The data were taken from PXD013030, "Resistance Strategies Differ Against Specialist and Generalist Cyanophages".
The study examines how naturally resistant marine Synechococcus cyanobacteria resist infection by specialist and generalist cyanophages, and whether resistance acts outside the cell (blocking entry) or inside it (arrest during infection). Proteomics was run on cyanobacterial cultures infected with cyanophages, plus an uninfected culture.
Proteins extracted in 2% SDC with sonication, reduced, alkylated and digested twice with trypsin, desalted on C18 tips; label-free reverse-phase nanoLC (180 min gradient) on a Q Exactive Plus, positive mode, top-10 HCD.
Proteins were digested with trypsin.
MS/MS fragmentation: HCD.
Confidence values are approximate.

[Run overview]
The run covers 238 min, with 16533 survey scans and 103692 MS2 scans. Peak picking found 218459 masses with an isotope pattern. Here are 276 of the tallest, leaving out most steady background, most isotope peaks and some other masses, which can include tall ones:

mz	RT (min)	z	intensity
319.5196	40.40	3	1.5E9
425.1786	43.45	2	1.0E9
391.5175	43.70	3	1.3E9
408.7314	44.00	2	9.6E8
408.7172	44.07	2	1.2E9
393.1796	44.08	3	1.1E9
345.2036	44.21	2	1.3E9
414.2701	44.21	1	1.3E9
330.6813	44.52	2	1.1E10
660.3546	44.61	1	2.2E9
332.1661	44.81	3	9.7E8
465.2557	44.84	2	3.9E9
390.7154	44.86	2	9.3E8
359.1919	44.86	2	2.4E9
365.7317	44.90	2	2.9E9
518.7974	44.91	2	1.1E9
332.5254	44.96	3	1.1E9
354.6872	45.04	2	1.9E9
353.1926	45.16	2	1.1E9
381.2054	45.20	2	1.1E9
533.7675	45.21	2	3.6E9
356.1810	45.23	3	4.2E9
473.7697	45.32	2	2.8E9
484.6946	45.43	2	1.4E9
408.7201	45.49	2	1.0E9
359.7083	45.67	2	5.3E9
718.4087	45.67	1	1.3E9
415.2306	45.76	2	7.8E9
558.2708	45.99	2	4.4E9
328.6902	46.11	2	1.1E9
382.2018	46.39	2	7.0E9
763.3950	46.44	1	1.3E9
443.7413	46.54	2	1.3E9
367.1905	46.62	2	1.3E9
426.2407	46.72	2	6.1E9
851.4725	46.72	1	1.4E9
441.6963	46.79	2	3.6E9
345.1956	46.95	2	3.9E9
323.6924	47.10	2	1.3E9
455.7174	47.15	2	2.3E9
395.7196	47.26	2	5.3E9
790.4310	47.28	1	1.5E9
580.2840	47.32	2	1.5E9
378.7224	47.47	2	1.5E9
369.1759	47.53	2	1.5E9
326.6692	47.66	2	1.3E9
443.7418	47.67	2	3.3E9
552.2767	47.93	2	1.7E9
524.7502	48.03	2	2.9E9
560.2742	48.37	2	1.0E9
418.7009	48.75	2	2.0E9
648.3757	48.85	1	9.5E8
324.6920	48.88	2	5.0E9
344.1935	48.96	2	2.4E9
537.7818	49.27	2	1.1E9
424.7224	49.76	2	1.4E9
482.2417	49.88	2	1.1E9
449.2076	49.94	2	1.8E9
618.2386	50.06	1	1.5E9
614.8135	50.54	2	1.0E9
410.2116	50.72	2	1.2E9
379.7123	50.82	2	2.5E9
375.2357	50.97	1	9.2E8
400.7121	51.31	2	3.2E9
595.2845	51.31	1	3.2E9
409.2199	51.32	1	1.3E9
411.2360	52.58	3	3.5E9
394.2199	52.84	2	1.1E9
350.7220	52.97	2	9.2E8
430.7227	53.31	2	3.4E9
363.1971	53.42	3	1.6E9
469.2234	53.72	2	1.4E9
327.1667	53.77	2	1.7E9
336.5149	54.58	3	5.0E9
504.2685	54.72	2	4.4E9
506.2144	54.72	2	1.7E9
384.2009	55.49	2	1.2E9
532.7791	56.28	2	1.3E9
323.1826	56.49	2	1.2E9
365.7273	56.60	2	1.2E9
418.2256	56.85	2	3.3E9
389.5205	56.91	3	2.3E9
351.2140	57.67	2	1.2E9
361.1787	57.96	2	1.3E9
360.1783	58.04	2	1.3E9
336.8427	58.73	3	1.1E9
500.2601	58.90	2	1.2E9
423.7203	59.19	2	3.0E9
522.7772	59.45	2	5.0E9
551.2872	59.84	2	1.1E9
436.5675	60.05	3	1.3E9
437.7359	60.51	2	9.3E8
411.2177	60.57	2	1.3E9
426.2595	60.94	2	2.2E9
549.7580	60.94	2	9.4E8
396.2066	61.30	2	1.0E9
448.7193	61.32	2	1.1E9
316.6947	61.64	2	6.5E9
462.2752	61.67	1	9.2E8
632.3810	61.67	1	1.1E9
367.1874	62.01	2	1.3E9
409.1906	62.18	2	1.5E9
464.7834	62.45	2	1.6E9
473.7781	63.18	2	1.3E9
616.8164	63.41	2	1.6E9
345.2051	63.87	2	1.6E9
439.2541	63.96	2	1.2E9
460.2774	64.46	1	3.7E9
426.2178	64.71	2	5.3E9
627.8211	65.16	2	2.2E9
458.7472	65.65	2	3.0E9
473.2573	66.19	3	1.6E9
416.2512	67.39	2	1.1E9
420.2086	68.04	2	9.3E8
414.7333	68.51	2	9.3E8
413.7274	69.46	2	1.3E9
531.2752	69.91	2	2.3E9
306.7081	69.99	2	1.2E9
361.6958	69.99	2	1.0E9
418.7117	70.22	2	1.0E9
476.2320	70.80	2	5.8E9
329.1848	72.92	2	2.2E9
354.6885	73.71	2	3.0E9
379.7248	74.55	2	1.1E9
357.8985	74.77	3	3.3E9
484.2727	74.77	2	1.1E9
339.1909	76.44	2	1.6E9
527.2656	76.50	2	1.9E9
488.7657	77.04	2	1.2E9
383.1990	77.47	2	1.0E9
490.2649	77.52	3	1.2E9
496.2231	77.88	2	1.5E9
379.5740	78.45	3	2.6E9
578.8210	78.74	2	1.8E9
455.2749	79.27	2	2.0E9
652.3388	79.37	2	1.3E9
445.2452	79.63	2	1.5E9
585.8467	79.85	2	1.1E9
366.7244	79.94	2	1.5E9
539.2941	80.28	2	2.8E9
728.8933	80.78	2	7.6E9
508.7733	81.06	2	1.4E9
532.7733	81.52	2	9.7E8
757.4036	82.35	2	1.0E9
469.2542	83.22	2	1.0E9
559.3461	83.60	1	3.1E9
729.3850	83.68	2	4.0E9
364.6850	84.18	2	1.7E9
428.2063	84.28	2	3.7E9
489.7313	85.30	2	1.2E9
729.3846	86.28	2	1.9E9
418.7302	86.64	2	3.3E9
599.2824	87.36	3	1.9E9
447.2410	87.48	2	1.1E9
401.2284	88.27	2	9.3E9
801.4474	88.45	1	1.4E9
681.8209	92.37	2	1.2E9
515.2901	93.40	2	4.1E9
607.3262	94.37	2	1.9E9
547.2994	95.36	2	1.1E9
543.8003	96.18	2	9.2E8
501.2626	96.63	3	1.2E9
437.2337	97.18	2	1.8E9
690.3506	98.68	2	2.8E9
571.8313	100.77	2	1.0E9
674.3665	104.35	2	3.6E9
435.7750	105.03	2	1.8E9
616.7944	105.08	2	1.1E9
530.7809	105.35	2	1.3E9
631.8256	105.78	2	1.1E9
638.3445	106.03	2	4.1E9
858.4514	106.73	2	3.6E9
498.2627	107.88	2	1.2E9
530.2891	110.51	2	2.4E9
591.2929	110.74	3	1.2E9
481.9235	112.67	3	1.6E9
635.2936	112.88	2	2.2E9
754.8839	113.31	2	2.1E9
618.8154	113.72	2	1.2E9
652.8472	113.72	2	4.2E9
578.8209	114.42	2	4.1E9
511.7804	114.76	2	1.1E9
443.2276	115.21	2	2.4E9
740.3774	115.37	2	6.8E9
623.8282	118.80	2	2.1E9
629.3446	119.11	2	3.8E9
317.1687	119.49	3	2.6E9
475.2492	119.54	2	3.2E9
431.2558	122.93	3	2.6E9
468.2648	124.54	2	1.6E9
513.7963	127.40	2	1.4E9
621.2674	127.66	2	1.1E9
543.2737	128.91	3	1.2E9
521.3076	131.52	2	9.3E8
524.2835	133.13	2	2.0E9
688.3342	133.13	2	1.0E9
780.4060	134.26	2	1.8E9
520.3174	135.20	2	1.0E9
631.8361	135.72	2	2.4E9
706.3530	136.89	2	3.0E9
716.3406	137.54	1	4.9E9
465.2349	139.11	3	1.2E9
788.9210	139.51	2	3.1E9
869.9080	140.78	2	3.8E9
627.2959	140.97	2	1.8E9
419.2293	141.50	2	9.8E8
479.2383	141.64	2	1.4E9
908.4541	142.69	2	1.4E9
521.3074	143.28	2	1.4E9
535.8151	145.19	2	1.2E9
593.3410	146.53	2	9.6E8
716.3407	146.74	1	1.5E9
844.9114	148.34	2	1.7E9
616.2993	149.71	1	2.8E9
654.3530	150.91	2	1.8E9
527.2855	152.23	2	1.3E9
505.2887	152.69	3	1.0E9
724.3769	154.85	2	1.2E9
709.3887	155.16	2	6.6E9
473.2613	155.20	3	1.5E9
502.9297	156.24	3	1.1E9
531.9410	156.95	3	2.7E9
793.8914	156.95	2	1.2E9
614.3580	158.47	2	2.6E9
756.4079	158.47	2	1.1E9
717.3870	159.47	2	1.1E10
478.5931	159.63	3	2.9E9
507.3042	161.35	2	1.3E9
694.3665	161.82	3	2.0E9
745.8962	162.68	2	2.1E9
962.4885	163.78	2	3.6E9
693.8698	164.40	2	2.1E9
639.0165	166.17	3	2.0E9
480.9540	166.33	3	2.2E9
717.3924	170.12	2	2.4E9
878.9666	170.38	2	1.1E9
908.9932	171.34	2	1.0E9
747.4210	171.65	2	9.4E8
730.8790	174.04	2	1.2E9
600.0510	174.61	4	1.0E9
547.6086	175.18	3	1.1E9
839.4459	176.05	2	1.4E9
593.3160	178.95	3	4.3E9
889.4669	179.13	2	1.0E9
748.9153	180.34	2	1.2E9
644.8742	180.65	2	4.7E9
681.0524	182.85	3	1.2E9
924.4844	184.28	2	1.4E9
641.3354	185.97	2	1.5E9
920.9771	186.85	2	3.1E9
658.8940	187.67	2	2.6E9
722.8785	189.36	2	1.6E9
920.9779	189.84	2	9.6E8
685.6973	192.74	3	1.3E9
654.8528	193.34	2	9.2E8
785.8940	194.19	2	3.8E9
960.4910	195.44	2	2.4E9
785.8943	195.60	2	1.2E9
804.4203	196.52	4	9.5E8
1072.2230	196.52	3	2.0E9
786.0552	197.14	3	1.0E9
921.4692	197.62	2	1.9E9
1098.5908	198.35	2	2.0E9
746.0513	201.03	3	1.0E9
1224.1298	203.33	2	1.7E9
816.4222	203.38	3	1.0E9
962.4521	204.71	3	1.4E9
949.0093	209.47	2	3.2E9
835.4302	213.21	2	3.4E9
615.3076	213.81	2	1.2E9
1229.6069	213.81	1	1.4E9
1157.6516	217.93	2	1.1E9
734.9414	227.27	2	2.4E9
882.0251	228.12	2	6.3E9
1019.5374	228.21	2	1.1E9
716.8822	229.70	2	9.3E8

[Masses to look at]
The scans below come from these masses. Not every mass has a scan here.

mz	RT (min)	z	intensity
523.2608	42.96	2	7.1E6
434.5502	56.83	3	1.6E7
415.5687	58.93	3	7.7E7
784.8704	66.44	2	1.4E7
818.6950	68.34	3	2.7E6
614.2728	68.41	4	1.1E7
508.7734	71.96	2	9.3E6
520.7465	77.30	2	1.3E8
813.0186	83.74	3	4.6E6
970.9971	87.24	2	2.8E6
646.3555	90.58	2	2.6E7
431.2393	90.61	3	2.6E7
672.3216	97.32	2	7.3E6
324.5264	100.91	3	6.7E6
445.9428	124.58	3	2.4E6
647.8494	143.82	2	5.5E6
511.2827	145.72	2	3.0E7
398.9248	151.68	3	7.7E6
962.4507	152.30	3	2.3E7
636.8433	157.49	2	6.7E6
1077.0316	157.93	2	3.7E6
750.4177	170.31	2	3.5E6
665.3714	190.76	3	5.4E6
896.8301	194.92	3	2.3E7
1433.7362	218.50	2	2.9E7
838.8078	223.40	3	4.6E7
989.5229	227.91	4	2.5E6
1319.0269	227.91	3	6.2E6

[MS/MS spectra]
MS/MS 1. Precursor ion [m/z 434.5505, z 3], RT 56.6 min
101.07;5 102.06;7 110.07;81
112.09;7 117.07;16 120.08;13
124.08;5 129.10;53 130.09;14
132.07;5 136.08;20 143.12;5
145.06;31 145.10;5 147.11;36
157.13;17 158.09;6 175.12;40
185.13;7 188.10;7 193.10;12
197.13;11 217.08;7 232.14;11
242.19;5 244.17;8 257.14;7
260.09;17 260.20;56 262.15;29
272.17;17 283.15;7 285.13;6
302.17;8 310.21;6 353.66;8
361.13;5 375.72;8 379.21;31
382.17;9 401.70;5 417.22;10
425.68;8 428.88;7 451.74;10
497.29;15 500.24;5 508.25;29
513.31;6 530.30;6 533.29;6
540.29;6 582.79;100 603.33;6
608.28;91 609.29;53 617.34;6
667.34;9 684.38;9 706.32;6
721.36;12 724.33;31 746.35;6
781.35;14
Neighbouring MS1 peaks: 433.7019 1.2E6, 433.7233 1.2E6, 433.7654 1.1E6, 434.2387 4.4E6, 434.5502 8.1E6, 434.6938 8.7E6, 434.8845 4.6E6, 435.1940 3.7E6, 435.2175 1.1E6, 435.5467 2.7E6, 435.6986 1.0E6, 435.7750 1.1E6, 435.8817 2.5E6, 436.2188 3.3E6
Fragment matches: 175.12 = y1 +R, 417.22 = y3 +NQ, 530.30 = y4 +L, 617.34 = y5 +S, 451.74 = y7 2+ +RE, 582.79 = y9 2+ +FD, 285.13 = b2 +HF, 500.24 = b8 2+, 158.09 = y1-NH3, 257.14 = a2, 428.88 = precursor-NH3 3+, 101.07 = imm. Q, 102.06 = imm. E, 110.07 = imm. H, 112.09 = imm. R-NH3, 120.08 = imm. F
Best match: HFDRESLNQR
How sure: almost certain, 99%
Likely interfering peptide: SGDTEFGR (2+), giving 145.06 = b2, 232.14 = y2, 260.09 = b3, 361.13 = b4, 379.21 = y3, 508.25 = y4, 724.33 = y6, 781.35 = y7

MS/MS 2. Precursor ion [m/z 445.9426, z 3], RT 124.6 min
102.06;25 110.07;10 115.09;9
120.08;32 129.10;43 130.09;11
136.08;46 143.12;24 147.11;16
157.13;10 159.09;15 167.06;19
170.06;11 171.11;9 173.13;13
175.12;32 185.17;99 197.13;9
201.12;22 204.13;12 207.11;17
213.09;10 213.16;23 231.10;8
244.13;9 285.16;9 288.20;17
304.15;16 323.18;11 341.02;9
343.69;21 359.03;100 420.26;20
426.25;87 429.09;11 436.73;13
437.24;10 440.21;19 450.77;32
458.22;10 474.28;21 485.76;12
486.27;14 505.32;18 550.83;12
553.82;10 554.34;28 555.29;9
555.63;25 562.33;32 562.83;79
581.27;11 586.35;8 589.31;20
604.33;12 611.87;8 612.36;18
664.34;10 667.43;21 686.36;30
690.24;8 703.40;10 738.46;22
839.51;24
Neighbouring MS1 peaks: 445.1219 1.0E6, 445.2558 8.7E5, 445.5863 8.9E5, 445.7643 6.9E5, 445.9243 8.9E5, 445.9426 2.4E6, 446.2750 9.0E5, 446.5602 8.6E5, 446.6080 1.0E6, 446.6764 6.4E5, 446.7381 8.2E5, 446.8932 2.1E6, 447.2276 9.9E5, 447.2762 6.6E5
Fragment matches: 175.12 = y1 +R, 426.25 = y4 +PPG, 554.34 = y5 +K, 667.43 = y6 +L, 738.46 = y7 +A, 839.51 = y8 +T, 420.26 = y8 2+, 505.32 = y10 2+ +GL, 562.33 = y11 2+ +N, 611.87 = y12 2+ +V, 213.16 = b2 +LV, 553.82 = y11-NH3 2+, 185.17 = a2, 285.16 = internal NGL
Best match: LVNGLTALKPPGR
How sure: almost certain, 99%

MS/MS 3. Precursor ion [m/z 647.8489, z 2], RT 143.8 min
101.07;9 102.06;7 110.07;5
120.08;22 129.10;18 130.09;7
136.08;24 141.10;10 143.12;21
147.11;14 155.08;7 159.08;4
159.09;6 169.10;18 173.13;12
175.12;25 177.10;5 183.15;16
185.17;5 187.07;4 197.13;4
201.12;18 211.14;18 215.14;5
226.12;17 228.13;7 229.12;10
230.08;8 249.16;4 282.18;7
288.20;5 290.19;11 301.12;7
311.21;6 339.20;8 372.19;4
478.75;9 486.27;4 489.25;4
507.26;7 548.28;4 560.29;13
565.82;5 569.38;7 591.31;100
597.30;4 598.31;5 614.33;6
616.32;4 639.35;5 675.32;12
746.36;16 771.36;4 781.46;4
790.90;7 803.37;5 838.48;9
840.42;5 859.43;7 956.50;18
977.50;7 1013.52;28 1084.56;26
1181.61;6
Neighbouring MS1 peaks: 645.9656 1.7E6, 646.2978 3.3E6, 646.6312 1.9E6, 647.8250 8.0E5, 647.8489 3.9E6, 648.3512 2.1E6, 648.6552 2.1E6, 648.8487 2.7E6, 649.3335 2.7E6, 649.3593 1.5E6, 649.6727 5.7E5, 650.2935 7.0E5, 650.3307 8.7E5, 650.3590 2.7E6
Fragment matches: 175.12 = y1 +R, 489.25 = y3 +WQ, 560.29 = y4 +A, 675.32 = y5 +D, 746.36 = y6 +A, 956.50 = y8 +PI, 478.75 = y8 2+, 1013.52 = y9 +G, 507.26 = y9 2+, 1084.56 = y10 +A, 1181.61 = y11 +P, 591.31 = y11 2+, 211.14 = b2 +IP, 282.18 = b3 +A, 339.20 = b4 +G, 183.15 = a2, 311.21 = a4, 141.10 = internal PA-CO, 155.08 = internal GP, 159.08 = internal AD-CO, 169.10 = internal PA, 187.07 = internal AD, 226.12 = internal PAG, 101.07 = imm. Q, 159.09 = imm. W
Best match: IPAGPIADAWQR
How sure: almost certain, 99%

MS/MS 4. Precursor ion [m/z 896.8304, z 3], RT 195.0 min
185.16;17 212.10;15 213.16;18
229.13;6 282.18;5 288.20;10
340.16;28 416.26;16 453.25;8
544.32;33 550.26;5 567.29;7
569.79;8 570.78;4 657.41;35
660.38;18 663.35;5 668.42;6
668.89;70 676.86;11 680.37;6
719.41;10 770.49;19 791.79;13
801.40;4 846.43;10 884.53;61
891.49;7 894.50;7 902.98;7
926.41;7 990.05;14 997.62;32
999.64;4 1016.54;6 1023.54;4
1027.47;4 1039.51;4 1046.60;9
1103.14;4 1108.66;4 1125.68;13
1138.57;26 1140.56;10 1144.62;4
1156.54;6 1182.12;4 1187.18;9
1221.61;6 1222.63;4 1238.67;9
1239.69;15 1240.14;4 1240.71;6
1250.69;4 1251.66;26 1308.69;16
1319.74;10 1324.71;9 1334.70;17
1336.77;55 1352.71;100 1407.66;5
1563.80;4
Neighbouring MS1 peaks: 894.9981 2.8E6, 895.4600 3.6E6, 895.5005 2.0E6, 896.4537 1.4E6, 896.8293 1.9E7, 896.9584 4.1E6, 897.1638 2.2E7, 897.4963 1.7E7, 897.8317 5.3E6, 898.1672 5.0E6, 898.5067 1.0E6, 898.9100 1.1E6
Fragment matches: 288.20 = y2 +LR, 416.26 = y3 +Q, 544.32 = y4 +Q, 657.41 = y5 +L, 770.49 = y6 +L, 884.53 = y7 +N, 997.62 = y8 +L, 1125.68 = y9 +Q, 1336.77 = y11 +PN, 668.89 = y11 2+, 719.41 = y12 2+ +T, 1182.12 = y20 2+, 1238.67 = y21 2+ +L, 213.16 = b2 +VL, 894.50 = b8, 1023.54 = b9 +E, 1138.57 = b10 +D, 569.79 = b10 2+, 1251.66 = b11 +L, 1352.71 = b12 +T, 676.86 = b12 2+, 1563.80 = b14 +PN, 846.43 = b15 2+ +Q, 902.98 = b16 2+ +L, 1016.54 = b18 2+ +NL, 1108.66 = y9-NH3, 1319.74 = y11-NH3, 660.38 = y11-NH3 2+, 1334.70 = b12-H2O, 185.16 = a2, 1324.71 = a12, 212.10 = internal PN, 340.16 = internal PNQ, 453.25 = internal PNQL, 567.29 = internal PNQLN, 680.37 = internal PNQLNL
Best match: VLLGERPEEDLTPNQLNLLQQLR
How sure: almost certain, 99%

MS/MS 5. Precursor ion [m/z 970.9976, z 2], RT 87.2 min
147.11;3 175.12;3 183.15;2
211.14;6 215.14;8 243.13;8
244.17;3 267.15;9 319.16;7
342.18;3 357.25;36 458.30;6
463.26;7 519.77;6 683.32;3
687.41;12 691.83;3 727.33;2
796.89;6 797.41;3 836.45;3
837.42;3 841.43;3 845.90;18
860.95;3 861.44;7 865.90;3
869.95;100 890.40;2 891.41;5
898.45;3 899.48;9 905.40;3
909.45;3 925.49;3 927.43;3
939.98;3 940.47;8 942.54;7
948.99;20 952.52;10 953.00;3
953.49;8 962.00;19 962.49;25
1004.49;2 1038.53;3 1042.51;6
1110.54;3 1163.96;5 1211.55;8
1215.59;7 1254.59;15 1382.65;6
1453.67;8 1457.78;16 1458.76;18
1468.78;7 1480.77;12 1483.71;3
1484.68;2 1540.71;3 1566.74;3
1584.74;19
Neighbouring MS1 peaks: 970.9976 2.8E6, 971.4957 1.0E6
Fragment matches: 147.11 = y1 +K, 357.25 = y3 +PI, 458.30 = y4 +T, 687.41 = y6 +QT, 899.48 = y8 +PD, 869.95 = y15 2+, 1042.51 = b9, 1254.59 = b11 +PD, 1382.65 = b12 +Q, 691.83 = b12 2+, 1483.71 = b13 +T, 1584.74 = b14 +T, 860.95 = y15-H2O 2+, 861.44 = y15-NH3 2+, 683.32 = b12-NH3 2+, 1566.74 = b14-H2O, 962.00 = precursor-H2O 2+, 962.49 = precursor-NH3 2+, 183.15 = internal PI-CO, 211.14 = internal PI
Best match: TTPGC(+57.02)QQLRPDQTTPIK
How sure: highly likely, 90%

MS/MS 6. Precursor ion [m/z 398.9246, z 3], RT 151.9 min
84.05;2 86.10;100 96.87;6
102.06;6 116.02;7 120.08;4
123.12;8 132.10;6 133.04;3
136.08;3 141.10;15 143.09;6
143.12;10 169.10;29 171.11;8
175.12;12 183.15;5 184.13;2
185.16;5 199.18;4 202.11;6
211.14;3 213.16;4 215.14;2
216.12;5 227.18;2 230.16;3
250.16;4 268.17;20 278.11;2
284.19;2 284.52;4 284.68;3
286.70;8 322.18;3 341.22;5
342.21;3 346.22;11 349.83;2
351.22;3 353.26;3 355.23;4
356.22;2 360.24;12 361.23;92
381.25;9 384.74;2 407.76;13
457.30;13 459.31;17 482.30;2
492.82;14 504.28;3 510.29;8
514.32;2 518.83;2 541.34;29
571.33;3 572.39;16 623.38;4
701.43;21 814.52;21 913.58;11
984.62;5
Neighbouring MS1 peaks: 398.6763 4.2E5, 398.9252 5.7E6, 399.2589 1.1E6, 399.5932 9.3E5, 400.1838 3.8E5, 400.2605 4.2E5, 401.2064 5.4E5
Fragment matches: 175.12 = y1 +R, 572.39 = y5, 286.70 = y5 2+, 814.52 = y7 +EL, 407.76 = y7 2+, 541.34 = y10 2+ +AVP, 361.23 = y10 3+, 284.19 = b3 +IAV, 381.25 = b4 +P, 510.29 = b5 +E, 623.38 = b6 +L, 353.26 = a4, 482.30 = a5, 268.17 = internal AVP, 84.05 = imm. E-H2O, 86.10 = imm. L/I, 102.06 = imm. E
Best match: IAVPELGLVKR
How sure: more likely than not, 65%
Could also be: IAVPELLGVKR (less likely, 25%)

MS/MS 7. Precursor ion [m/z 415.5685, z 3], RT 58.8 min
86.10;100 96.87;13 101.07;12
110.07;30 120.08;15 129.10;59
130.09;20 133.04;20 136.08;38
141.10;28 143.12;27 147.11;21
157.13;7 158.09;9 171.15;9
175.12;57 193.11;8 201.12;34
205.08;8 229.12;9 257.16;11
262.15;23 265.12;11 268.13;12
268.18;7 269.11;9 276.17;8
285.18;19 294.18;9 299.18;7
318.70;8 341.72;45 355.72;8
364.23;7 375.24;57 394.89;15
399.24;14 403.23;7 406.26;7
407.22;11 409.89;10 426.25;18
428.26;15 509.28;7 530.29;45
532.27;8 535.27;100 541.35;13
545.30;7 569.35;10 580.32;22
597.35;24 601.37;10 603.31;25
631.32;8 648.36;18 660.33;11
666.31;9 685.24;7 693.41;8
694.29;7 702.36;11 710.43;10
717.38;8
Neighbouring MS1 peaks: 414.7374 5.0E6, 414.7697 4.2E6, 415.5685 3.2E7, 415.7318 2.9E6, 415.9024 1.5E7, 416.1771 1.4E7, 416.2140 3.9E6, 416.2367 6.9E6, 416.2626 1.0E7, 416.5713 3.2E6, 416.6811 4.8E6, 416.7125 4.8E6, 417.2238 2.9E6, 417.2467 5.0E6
Fragment matches: 175.12 = y1 +R, 262.15 = y2 +S, 375.24 = y3 +L, 535.27 = y4 +C(+57.02), 268.13 = y4 2+, 648.36 = y5 +L, 530.29 = y9 2+, 597.35 = b5, 299.18 = b5 2+, 710.43 = b6 +L, 355.72 = b6 2+, 158.09 = y1-NH3, 631.32 = y5-NH3, 702.36 = y6-NH3, 509.28 = b4-NH3, 580.32 = b5-NH3, 693.41 = b6-NH3, 569.35 = a5, 409.89 = precursor-NH3 3+, 201.12 = internal LS, 86.10 = imm. L/I, 133.04 = imm. C(cam)
Best match: (+57.02)-KRPSALC(+57.02)LSR
How sure: about even, 55%
Could also be: K(+57.02)RPSALC(+57.02)LSR (less likely, 10%); other (less likely, 35%)

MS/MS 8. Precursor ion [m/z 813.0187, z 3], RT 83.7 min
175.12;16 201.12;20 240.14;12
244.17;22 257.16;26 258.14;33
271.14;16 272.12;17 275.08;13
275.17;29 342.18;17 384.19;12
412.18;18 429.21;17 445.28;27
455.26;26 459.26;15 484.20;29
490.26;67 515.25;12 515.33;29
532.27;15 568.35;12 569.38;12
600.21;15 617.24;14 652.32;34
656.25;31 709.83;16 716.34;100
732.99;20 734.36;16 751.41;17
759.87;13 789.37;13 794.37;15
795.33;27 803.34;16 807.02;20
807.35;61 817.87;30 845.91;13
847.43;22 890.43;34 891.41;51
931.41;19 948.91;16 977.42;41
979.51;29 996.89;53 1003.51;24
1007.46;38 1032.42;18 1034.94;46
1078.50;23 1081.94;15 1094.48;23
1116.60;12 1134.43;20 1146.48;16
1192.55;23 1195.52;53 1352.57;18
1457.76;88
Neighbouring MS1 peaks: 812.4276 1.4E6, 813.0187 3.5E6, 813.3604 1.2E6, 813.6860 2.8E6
Fragment matches: 275.17 = y2 +QK, 445.28 = y4 +AV, 652.32 = y11 2+, 709.83 = y12 2+ +D, 817.87 = y14 2+ +SE, 891.41 = y15 2+ +F, 948.91 = y16 2+ +D, 977.42 = y17 2+ +G, 1034.94 = y18 2+ +D, 732.99 = y19 3+ +K, 484.20 = b4, 656.25 = b6 +GD, 1134.43 = b10, 996.89 = b17 2+, 1032.42 = b18 2+ +A, 1081.94 = b19 2+ +V, 257.16 = y2-H2O, 258.14 = y2-NH3, 807.02 = precursor-H2O 3+, 807.35 = precursor-NH3 3+
Best match: (-17.03)-QEKDGDFSEDQSRDEQDAVQK
How sure: almost certain, 99%

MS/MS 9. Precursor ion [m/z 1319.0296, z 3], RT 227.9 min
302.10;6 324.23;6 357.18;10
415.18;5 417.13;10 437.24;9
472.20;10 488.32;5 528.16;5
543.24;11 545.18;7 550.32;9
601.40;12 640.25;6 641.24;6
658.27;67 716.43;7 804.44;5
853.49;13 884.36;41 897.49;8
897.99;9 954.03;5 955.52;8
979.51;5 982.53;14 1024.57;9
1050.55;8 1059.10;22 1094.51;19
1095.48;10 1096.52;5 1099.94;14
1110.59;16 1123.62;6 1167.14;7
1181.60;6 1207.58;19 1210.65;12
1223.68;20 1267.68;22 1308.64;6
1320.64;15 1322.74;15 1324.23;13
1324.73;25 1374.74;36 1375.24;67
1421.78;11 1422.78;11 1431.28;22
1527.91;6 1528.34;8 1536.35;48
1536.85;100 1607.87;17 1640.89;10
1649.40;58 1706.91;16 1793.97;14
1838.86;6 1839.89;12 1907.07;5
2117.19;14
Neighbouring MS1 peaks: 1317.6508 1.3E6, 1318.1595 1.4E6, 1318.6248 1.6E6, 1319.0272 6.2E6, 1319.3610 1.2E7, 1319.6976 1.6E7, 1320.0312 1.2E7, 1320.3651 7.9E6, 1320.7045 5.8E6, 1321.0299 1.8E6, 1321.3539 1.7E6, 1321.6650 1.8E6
Fragment matches: 488.32 = y4, 601.40 = y5 +L, 716.43 = y6 +D, 853.49 = y7 +H, 982.53 = y8 +E, 1110.59 = y9 +Q, 1223.68 = y10 +L, 1322.74 = y11 +V, 1536.85 = y13 +DV, 1607.87 = y14 +A, 804.44 = y14 2+, 1793.97 = y16 +SV, 897.49 = y16 2+, 1907.07 = y17 +L, 954.03 = y17 2+, 2117.19 = y19 +PI, 1059.10 = y19 2+, 1123.62 = y20 2+ +E, 1167.14 = y21 2+ +S, 1210.65 = y22 2+ +S, 1267.68 = y23 2+ +N, 1324.23 = y24 2+ +L, 1374.74 = y25 2+ +T, 1431.28 = y26 2+ +I, 1536.35 = y28 2+ +PI, 1649.40 = y30 2+ +PE, 357.18 = b3 +LQD, 472.20 = b4 +D, 543.24 = b5 +A, 658.27 = b6 +D, 884.36 = b8 +PE, 1094.51 = b10 +PI, 1207.58 = b11 +I, 1308.64 = b12 +T, 1838.86 = b17, 1422.78 = y26-NH3 2+, 1640.89 = y30-NH3 2+, 640.25 = b6-H2O, 641.24 = b6-NH3, 302.10 = internal DDA, 324.23 = internal PII, 417.13 = internal DDAD, 437.24 = internal PEPI, 550.32 = internal PEPII, 897.99 = y16 2+ iso1, 1324.73 = y24 2+ iso1, 1375.24 = y25 2+ iso1
Best match: LQDDADPEPIITLNSSEPILSVADVVLQEHDLTLVR
How sure: almost certain, 99%

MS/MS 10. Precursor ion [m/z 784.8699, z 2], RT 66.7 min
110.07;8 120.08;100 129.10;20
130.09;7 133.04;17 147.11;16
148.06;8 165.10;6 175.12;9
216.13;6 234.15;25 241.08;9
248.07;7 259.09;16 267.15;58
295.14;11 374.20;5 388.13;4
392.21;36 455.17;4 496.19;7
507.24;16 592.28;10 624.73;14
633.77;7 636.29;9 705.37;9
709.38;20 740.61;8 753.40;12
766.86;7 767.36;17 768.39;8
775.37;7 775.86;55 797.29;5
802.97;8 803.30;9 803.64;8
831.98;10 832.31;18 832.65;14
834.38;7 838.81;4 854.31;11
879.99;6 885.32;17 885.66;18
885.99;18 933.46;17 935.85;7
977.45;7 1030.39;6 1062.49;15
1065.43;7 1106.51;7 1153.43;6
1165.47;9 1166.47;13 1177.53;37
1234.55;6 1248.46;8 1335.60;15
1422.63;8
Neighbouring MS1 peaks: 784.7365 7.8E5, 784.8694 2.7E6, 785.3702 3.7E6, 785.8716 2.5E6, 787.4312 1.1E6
Fragment matches: no ion series assigned
Best match: no peptide assigned

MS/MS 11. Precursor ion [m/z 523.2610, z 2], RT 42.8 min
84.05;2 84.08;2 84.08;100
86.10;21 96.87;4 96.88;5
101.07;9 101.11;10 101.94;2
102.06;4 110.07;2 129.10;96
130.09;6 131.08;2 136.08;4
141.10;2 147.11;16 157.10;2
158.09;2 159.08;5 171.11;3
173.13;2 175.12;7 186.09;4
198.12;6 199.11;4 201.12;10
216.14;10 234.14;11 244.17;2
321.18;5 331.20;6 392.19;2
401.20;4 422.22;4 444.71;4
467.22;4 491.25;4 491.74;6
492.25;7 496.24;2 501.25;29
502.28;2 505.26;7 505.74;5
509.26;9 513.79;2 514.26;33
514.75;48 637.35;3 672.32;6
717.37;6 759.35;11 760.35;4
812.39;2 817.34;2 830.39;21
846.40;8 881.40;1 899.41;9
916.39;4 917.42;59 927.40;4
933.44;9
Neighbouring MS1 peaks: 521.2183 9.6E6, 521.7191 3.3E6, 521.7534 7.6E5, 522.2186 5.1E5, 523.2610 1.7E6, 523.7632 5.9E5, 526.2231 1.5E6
Fragment matches: 147.11 = y1 +K, 234.14 = y2 +S, 321.18 = y3 +S, 422.22 = y4 +T, 509.26 = y5 +S, 672.32 = y6 +Y, 759.35 = y7 +S, 830.39 = y8 +A, 917.42 = y9 +S, 216.14 = b2 +KS, 812.39 = b8, 899.41 = b9 +S, 129.10 = y1-H2O, 130.09 = y1-NH3, 491.25 = y5-H2O, 198.12 = b2-H2O, 199.11 = b2-NH3, 881.40 = b9-H2O, 101.11 = a1, 514.26 = precursor-H2O 2+, 514.75 = precursor-NH3 2+, 131.08 = internal SA-CO, 159.08 = internal SA, 84.08 = imm. K-NH3, 136.08 = imm. Y
Best match: KSASYSTSSK
How sure: almost certain, 99%

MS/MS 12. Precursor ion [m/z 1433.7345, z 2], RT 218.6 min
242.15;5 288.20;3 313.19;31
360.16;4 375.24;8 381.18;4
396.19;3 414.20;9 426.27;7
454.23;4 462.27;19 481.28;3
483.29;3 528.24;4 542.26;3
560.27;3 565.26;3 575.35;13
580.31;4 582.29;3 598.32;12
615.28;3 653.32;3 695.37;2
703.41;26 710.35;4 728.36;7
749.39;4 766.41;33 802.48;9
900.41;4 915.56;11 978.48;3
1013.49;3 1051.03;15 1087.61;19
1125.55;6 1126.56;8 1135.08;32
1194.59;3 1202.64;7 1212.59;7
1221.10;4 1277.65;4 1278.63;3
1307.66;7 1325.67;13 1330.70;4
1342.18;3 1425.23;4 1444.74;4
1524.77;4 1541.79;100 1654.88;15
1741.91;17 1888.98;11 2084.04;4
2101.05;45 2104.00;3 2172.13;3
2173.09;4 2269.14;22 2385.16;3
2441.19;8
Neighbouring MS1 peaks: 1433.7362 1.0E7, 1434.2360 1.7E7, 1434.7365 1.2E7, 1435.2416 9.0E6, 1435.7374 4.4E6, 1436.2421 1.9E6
Fragment matches: 288.20 = y2 +LR, 375.24 = y3 +S, 462.27 = y4 +S, 575.35 = y5 +L, 703.41 = y6 +Q, 802.48 = y7 +V, 915.56 = y8 +L, 1087.61 = y10 +GD, 1202.64 = y11 +D, 1330.70 = y12 +Q, 1444.74 = y13 +N, 1541.79 = y14 +P, 1654.88 = y15 +L, 1741.91 = y16 +S, 1888.98 = y17 +F, 2101.05 = y19 +PD, 1051.03 = y19 2+, 2269.14 = y21 +PA, 1135.08 = y21 2+, 2441.19 = y23 +GD, 1221.10 = y23 2+, 1277.65 = y24 2+ +I, 313.19 = b3 +ALQ, 426.27 = b4 +I, 483.29 = b5 +G, 598.32 = b6 +D, 695.37 = b7 +P, 766.41 = b8 +A, 978.48 = b10 +PD, 1125.55 = b11 +F, 1212.59 = b12 +S, 1325.67 = b13 +L, 1524.77 = y14-NH3, 2084.04 = y19-NH3, 1126.56 = y21-NH3 2+, 580.31 = b6-H2O, 749.39 = b8-NH3, 1194.59 = b12-H2O, 1307.66 = b13-H2O, 1425.23 = precursor-NH3 2+, 242.15 = internal LQ, 360.16 = internal PDF, 381.18 = internal DPAP, 414.20 = internal QIGD, 528.24 = internal PAPDF, 560.27 = internal PDFSL, 615.28 = internal PAPDFS
Best match: ALQIGDPAPDFSLPNQDGDLVQLSSLR
How sure: almost certain, 99%

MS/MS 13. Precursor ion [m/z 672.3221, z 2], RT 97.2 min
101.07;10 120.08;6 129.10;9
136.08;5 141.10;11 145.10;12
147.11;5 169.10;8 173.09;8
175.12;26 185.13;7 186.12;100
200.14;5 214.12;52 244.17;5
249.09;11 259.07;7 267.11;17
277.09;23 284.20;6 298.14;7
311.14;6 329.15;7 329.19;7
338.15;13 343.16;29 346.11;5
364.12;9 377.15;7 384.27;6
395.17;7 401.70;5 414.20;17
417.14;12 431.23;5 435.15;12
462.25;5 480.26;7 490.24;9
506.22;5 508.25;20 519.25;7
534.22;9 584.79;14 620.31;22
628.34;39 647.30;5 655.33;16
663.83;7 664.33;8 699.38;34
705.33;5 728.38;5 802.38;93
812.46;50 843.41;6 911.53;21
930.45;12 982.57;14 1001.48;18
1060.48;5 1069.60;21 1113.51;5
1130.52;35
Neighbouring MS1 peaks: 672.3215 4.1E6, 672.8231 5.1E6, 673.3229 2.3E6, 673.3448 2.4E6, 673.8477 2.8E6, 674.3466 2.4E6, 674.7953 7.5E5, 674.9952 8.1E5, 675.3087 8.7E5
Fragment matches: 175.12 = y1 +R, 519.25 = y4 +TQD, 705.33 = y5 +W, 802.38 = y6 +P, 401.70 = y6 2+, 930.45 = y7 +Q, 1001.48 = y8 +A, 1130.52 = y9 +E, 214.12 = b2 +(+57.02)-GV, 343.16 = b3 +E, 414.20 = b4 +A, 1113.51 = y9-NH3, 186.12 = a2, 311.14 = internal EAQ-H2O, 329.15 = internal EAQ, 101.07 = imm. Q
Best match: (+57.02)-GVEAQPWTQDR
How sure: more likely than not, 70%
Could also be: other (less likely, 30%)

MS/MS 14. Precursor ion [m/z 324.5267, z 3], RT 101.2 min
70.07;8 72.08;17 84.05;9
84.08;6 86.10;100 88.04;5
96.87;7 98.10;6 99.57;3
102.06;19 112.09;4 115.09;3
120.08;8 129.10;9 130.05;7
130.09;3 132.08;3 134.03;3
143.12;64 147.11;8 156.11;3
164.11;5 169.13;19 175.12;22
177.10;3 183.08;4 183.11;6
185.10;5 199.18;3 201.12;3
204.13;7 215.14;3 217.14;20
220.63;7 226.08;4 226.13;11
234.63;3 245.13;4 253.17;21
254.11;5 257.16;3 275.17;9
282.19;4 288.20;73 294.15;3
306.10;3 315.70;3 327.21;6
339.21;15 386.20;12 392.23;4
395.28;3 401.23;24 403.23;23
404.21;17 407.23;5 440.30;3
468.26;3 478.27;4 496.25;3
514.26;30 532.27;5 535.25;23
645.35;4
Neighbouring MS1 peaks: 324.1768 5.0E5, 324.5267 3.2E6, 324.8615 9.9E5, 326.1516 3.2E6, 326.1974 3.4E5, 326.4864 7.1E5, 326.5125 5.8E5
Fragment matches: no ion series assigned
Best match: none found

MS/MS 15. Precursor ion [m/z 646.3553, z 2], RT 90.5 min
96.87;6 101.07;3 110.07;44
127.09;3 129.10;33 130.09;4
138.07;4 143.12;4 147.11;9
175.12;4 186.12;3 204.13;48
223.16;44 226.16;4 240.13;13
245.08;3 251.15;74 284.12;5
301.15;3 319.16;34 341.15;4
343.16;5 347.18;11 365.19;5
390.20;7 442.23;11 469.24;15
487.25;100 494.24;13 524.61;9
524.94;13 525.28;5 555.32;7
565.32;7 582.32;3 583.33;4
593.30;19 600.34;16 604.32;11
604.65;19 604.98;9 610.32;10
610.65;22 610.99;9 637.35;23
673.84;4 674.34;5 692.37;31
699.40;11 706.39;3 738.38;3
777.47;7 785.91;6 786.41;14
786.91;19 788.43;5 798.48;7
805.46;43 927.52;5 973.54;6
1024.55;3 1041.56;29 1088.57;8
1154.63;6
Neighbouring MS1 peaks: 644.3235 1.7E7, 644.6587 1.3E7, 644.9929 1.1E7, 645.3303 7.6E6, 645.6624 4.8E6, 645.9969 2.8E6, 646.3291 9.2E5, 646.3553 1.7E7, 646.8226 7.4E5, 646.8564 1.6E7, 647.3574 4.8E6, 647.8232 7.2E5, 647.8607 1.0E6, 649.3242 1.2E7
Fragment matches: 147.11 = y1 +K, 204.13 = y2 +G, 319.16 = y3 +N(+0.98), 390.20 = y4 +A, 487.25 = y5 +P, 600.34 = y6 +I, 699.40 = y7 +V, 798.48 = y8 +V, 927.52 = y9 +E, 1041.56 = y10 +N, 1154.63 = y11 +L, 251.15 = b2 +HL, 365.19 = b3 +N, 494.24 = b4 +E, 593.30 = b5 +V, 692.37 = b6 +V, 805.46 = b7 +I, 973.54 = b9 +PA, 1088.57 = b10 +N(+0.98), 129.10 = y1-H2O, 130.09 = y1-NH3, 186.12 = y2-H2O, 301.15 = y3-H2O, 347.18 = b3-H2O, 788.43 = b7-NH3, 223.16 = a2, 777.47 = a7, 637.35 = precursor-H2O 2+, 284.12 = internal PAN(+0.98), 341.15 = internal PAN(+0.98)G, 343.16 = internal NEV, 442.23 = internal NEVV, 110.07 = imm. H
Best match: HLNEVVIPAN(+0.98)GK
How sure: almost certain, 99%

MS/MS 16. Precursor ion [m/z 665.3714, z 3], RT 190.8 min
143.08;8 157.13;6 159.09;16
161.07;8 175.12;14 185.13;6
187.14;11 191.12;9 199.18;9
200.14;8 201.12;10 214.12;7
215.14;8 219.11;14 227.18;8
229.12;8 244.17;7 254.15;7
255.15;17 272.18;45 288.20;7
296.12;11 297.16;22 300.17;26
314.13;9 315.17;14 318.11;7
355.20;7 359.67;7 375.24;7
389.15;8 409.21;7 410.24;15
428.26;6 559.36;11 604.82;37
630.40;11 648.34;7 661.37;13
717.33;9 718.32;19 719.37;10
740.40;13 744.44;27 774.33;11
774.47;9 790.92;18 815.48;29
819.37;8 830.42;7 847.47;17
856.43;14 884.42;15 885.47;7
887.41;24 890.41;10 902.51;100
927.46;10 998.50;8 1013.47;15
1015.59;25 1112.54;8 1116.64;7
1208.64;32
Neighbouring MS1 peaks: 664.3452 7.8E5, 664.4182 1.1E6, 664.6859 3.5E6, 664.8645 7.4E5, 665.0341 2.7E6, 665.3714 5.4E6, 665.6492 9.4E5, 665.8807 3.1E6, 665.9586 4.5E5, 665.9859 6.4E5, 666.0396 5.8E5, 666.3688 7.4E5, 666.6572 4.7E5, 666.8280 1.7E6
Fragment matches: 175.12 = y1 +R, 288.20 = y2 +L, 375.24 = y3 +S, 648.34 = y6 +SAD, 719.37 = y7 +A, 856.43 = y8 +H, 927.46 = y9 +A, 998.50 = y10 +A, 1208.64 = y12 +PL, 604.82 = y12 2+, 740.40 = y15 2+ +GTL, 790.92 = y16 2+ +T, 847.47 = y17 2+ +L, 300.17 = b2 +WL, 272.18 = a2, 159.09 = imm. W
Best match: WLLTGTLPLAAHASADSLR as its M+1 isotope
How sure: almost certain, 99%

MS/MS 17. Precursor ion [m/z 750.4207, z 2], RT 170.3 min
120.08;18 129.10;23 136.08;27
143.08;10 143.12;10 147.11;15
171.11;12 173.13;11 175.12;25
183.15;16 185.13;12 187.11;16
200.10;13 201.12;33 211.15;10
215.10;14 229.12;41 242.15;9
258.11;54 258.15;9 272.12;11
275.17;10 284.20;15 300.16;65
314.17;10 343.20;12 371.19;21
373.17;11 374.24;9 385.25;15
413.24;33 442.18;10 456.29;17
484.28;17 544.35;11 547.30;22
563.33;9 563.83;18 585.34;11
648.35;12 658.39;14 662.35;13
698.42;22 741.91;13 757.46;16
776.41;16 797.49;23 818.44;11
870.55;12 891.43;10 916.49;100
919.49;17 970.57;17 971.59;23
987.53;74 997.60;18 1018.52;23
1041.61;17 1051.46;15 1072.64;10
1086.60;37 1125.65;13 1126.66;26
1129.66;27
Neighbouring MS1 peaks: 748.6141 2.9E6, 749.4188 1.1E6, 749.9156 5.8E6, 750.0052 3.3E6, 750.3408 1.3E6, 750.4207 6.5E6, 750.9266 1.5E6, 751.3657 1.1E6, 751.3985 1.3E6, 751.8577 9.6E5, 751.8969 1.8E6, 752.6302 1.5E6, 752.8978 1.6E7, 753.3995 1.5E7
Fragment matches: 147.11 = y1 +K, 275.17 = y2 +Q, 374.24 = y3 +V, 544.35 = y5 +GL, 658.39 = y6 +N, 757.46 = y7 +V, 870.55 = y8 +L, 971.59 = y9 +T, 1072.64 = y10 +T, 1129.66 = y11 +G, 143.08 = b2 +AA, 258.11 = b3 +D, 371.19 = b4 +L, 129.10 = y1-H2O, 258.15 = y2-NH3, 343.20 = a4, 741.91 = precursor-NH3 2+
Best match: AADLGTTLVNGLVQK
How sure: highly likely, 90%

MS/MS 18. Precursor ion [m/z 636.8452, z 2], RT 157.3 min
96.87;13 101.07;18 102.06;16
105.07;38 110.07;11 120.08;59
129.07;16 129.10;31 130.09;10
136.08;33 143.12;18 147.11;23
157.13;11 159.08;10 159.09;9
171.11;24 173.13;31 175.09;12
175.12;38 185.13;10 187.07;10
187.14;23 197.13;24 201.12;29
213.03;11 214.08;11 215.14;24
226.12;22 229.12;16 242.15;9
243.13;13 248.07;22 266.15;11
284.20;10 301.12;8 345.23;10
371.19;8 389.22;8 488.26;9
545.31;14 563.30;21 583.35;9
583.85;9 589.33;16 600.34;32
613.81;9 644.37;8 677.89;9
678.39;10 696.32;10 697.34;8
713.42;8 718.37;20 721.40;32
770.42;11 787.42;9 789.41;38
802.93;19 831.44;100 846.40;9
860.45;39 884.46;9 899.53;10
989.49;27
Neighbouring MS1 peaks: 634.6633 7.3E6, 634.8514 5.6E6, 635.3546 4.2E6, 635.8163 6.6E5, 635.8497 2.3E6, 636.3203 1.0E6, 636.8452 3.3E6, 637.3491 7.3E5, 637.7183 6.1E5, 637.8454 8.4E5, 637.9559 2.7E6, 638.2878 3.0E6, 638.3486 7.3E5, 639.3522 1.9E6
Fragment matches: 175.12 = y1 +R, 389.22 = y3 +VD, 589.33 = y5 +SI, 718.37 = y6 +E, 789.41 = y7 +A, 860.45 = y8 +A, 989.49 = y9 +E, 171.11 = b2 +LG, 284.20 = b3 +L, 143.12 = a2, 371.19 = internal GLEA, 102.06 = imm. E
Best match: LGLEAAESIVDR
How sure: almost certain, 99%

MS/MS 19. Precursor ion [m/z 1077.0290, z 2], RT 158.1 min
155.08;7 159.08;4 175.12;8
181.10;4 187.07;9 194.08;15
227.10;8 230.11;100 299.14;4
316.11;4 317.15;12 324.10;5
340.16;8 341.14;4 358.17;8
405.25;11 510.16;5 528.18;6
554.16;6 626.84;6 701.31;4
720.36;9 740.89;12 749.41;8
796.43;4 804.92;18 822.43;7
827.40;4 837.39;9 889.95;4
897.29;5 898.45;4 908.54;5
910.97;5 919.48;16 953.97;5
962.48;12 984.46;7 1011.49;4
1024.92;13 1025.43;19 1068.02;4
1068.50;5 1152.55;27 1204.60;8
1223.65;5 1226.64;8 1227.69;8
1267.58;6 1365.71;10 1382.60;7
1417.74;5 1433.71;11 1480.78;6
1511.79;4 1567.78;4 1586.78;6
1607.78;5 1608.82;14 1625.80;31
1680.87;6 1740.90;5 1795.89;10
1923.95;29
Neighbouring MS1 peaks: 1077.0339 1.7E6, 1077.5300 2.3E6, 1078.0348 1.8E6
Fragment matches: 230.11 = y3 +PGG, 358.17 = y4 +Q, 701.31 = y7 +DLD, 1433.71 = y14, 822.43 = y16 2+ +PL, 1740.90 = y17 +P, 919.48 = y18 2+ +P, 187.07 = b2 +GE, 316.11 = b3 +E, 720.36 = b7, 1011.49 = b10 +PGH, 1223.65 = b12 +VL, 1567.78 = b15 +TQD, 1680.87 = b16 +L, 1795.89 = b17 +D, 898.45 = b17 2+, 1923.95 = b18 +Q, 962.48 = b18 2+, 340.16 = y4-H2O, 341.14 = y4-NH3, 910.97 = y18-NH3 2+, 953.97 = b18-NH3 2+, 159.08 = a2, 1068.02 = precursor-H2O 2+, 155.08 = internal PG, 227.10 = internal EP, 405.25 = internal PPPL
Best match: GEEPPPLPGHVLTQDLDQPGG
How sure: almost certain, 99%

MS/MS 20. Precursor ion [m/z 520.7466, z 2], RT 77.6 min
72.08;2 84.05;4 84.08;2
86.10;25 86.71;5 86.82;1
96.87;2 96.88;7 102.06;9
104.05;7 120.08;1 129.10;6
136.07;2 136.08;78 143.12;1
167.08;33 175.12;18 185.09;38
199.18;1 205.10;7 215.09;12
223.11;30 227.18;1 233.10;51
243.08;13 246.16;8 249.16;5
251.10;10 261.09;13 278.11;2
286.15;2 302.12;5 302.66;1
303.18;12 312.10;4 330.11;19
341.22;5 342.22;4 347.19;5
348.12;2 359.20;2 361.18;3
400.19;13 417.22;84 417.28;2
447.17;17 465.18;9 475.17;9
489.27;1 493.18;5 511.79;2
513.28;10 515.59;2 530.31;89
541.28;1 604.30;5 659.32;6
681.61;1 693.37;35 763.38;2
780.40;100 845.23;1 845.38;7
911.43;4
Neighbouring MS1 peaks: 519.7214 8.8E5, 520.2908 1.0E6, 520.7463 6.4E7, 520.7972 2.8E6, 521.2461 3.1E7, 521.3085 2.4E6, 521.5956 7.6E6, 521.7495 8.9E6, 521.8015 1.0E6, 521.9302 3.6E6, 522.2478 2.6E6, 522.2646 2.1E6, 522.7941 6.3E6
Fragment matches: 175.12 = y1 +R, 303.18 = y2 +Q, 417.22 = y3 +N, 530.31 = y4 +I, 693.37 = y5 +Y, 347.19 = y5 2+, 780.40 = y6 +S, 261.09 = b2 +EM, 348.12 = b3 +S, 286.15 = y2-NH3, 400.19 = y3-NH3, 513.28 = y4-NH3, 243.08 = b2-H2O, 330.11 = b3-H2O, 493.18 = b4-H2O, 102.06 = a1, 233.10 = a2, 223.11 = internal SY-CO, 251.10 = internal SY, 84.05 = imm. E-H2O, 86.10 = imm. L/I, 104.05 = imm. M, 136.08 = imm. Y
Best match: EMSYINQR
How sure: almost certain, 99%

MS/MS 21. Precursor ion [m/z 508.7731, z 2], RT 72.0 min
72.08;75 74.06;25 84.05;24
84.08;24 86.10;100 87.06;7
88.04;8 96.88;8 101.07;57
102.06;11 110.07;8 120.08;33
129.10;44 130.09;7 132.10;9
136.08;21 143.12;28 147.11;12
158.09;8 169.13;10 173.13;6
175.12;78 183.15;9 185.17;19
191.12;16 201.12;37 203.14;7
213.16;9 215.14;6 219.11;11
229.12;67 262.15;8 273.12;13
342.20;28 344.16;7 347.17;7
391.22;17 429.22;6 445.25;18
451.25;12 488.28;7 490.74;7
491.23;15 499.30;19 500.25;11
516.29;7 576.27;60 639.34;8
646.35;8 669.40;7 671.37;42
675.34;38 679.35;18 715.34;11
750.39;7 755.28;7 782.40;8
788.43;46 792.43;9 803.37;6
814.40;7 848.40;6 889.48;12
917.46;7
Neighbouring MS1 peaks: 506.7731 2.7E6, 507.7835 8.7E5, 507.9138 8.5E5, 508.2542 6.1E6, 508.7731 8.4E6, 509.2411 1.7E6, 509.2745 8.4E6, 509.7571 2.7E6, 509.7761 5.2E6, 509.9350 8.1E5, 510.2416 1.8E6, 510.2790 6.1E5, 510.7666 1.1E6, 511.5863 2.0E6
Fragment matches: 175.12 = y1 +R, 262.15 = y2 +S, 576.27 = y5 +GQE, 675.34 = y6 +V, 788.43 = y7 +L, 917.46 = y8 +E, 229.12 = b2 +VE, 342.20 = b3 +L, 158.09 = y1-NH3, 201.12 = a2, 185.17 = internal LV-CO, 213.16 = internal LV, 72.08 = imm. V, 84.05 = imm. E-H2O, 86.10 = imm. L/I, 101.07 = imm. Q, 102.06 = imm. E
Best match: VELVGQESR
How sure: almost certain, 99%

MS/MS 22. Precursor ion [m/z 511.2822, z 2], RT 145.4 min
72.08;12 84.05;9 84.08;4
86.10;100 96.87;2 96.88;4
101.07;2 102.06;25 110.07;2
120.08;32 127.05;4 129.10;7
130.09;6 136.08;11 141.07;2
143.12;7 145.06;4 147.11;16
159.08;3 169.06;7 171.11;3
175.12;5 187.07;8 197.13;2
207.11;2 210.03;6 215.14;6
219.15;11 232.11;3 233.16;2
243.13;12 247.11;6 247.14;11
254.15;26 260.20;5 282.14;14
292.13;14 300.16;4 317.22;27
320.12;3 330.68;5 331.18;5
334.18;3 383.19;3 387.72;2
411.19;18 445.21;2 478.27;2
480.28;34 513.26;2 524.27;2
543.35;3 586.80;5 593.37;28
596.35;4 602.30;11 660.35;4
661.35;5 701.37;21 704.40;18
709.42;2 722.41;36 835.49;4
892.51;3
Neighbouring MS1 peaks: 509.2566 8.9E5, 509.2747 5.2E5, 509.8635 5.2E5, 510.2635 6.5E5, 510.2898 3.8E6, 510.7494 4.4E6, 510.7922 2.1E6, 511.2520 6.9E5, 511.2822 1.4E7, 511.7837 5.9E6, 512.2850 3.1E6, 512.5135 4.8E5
Fragment matches: 147.11 = y1 +K, 260.20 = y2 +L, 317.22 = y3 +G, 480.28 = y4 +Y, 593.37 = y5 +L, 722.41 = y6 +E, 835.49 = y7 +I, 892.51 = y8 +G, 187.07 = b2 +EG, 300.16 = b3 +I, 129.10 = y1-H2O, 130.09 = y1-NH3, 704.40 = y6-H2O, 169.06 = b2-H2O, 282.14 = b3-H2O, 411.19 = b4-H2O, 524.27 = b5-H2O, 102.06 = a1, 159.08 = a2, 143.12 = internal GI-CO, 171.11 = internal GI, 215.14 = internal IE-CO, 243.13 = internal IE, 334.18 = internal LYG, 84.05 = imm. E-H2O, 84.08 = imm. K-NH3, 86.10 = imm. L/I, 136.08 = imm. Y
Best match: EGIELYGLK
How sure: almost certain, 99%

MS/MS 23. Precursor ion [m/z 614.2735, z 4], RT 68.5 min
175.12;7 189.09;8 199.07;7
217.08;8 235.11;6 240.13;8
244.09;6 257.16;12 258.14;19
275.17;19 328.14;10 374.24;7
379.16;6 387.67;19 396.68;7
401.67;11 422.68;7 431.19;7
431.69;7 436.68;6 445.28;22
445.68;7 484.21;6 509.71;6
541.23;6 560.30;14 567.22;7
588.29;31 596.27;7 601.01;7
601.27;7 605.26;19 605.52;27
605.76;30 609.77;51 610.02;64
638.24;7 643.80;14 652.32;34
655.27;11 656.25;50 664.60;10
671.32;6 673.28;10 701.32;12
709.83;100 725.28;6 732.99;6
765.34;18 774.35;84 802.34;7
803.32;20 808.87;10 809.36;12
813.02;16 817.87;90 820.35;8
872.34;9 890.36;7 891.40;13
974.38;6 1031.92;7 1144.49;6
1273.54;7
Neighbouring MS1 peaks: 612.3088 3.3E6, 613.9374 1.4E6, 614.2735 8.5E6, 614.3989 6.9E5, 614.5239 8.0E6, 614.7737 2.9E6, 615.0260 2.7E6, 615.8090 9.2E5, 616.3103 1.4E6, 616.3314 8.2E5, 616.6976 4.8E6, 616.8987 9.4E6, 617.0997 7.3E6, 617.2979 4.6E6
Relative to scan 8, the neutral mass is about 17.03 Da heavier. Shared peaks include that scan's y2, y4, y11 2+, y12 2+, y14 2+, y15 2+ and y19 3+. Moved by the same mass: that scan's b6 to 673.28.
Fragment matches: 275.17 = y2 +QK, 374.24 = y3 +V, 445.28 = y4 +A, 560.30 = y5 +D, 588.29 = y10 2+, 652.32 = y11 2+ +Q, 709.83 = y12 2+ +D, 774.35 = y13 2+ +E, 817.87 = y14 2+ +S, 891.40 = y15 2+ +F, 732.99 = y19 3+, 673.28 = b6, 820.35 = b7 +F, 257.16 = y2-H2O, 258.14 = y2-NH3, 643.80 = y11-NH3 2+, 701.32 = y12-NH3 2+, 765.34 = y13-H2O 2+, 809.36 = y14-NH3 2+, 484.21 = b4-NH3, 541.23 = b5-NH3, 655.27 = b6-H2O, 656.25 = b6-NH3, 328.14 = b6-H2O 2+, 802.34 = b7-H2O, 803.32 = b7-NH3, 401.67 = b7-H2O 2+, 445.68 = b8-NH3 2+, 509.71 = b9-H2O 2+, 567.22 = b10-H2O 2+, 1031.92 = b18-H2O 2+, 609.77 = precursor-H2O 4+, 610.02 = precursor-NH3 4+, 189.09 = internal SE-CO, 199.07 = internal SE-H2O, 217.08 = internal SE, 235.11 = internal FS, 244.09 = internal DQ
Best match: QEKDGDFSEDQSRDEQDAVQK
How sure: almost certain, 99%

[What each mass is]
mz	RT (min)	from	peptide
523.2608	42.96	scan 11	KSASYSTSSK
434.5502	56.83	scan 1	HFDRESLNQR
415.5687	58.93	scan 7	(+57.02)-KRPSALC(+57.02)LSR (uncertain)
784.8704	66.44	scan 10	unassigned
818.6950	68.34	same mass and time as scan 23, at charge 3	QEKDGDFSEDQSRDEQDAVQK
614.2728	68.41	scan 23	QEKDGDFSEDQSRDEQDAVQK
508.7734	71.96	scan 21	VELVGQESR
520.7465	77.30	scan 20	EMSYINQR
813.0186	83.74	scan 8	(-17.03)-QEKDGDFSEDQSRDEQDAVQK
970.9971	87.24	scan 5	TTPGC(+57.02)QQLRPDQTTPIK
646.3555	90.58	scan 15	HLNEVVIPAN(+0.98)GK
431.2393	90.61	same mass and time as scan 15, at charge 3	HLNEVVIPAN(+0.98)GK
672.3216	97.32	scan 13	(+57.02)-GVEAQPWTQDR (uncertain)
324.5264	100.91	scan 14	unassigned
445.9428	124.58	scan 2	LVNGLTALKPPGR
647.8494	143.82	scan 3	IPAGPIADAWQR
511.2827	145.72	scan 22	EGIELYGLK
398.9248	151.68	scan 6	IAVPELGLVKR (uncertain)
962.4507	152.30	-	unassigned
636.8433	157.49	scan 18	LGLEAAESIVDR
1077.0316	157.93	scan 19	GEEPPPLPGHVLTQDLDQPGG
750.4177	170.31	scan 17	AADLGTTLVNGLVQK
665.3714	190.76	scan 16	WLLTGTLPLAAHASADSLR as its M+1 isotope
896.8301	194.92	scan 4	VLLGERPEEDLTPNQLNLLQQLR
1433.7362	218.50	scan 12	ALQIGDPAPDFSLPNQDGDLVQLSSLR
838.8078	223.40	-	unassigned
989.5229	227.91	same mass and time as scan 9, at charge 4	LQDDADPEPIITLNSSEPILSVADVVLQEHDLTLVR
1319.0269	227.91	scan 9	LQDDADPEPIITLNSSEPILSVADVVLQEHDLTLVR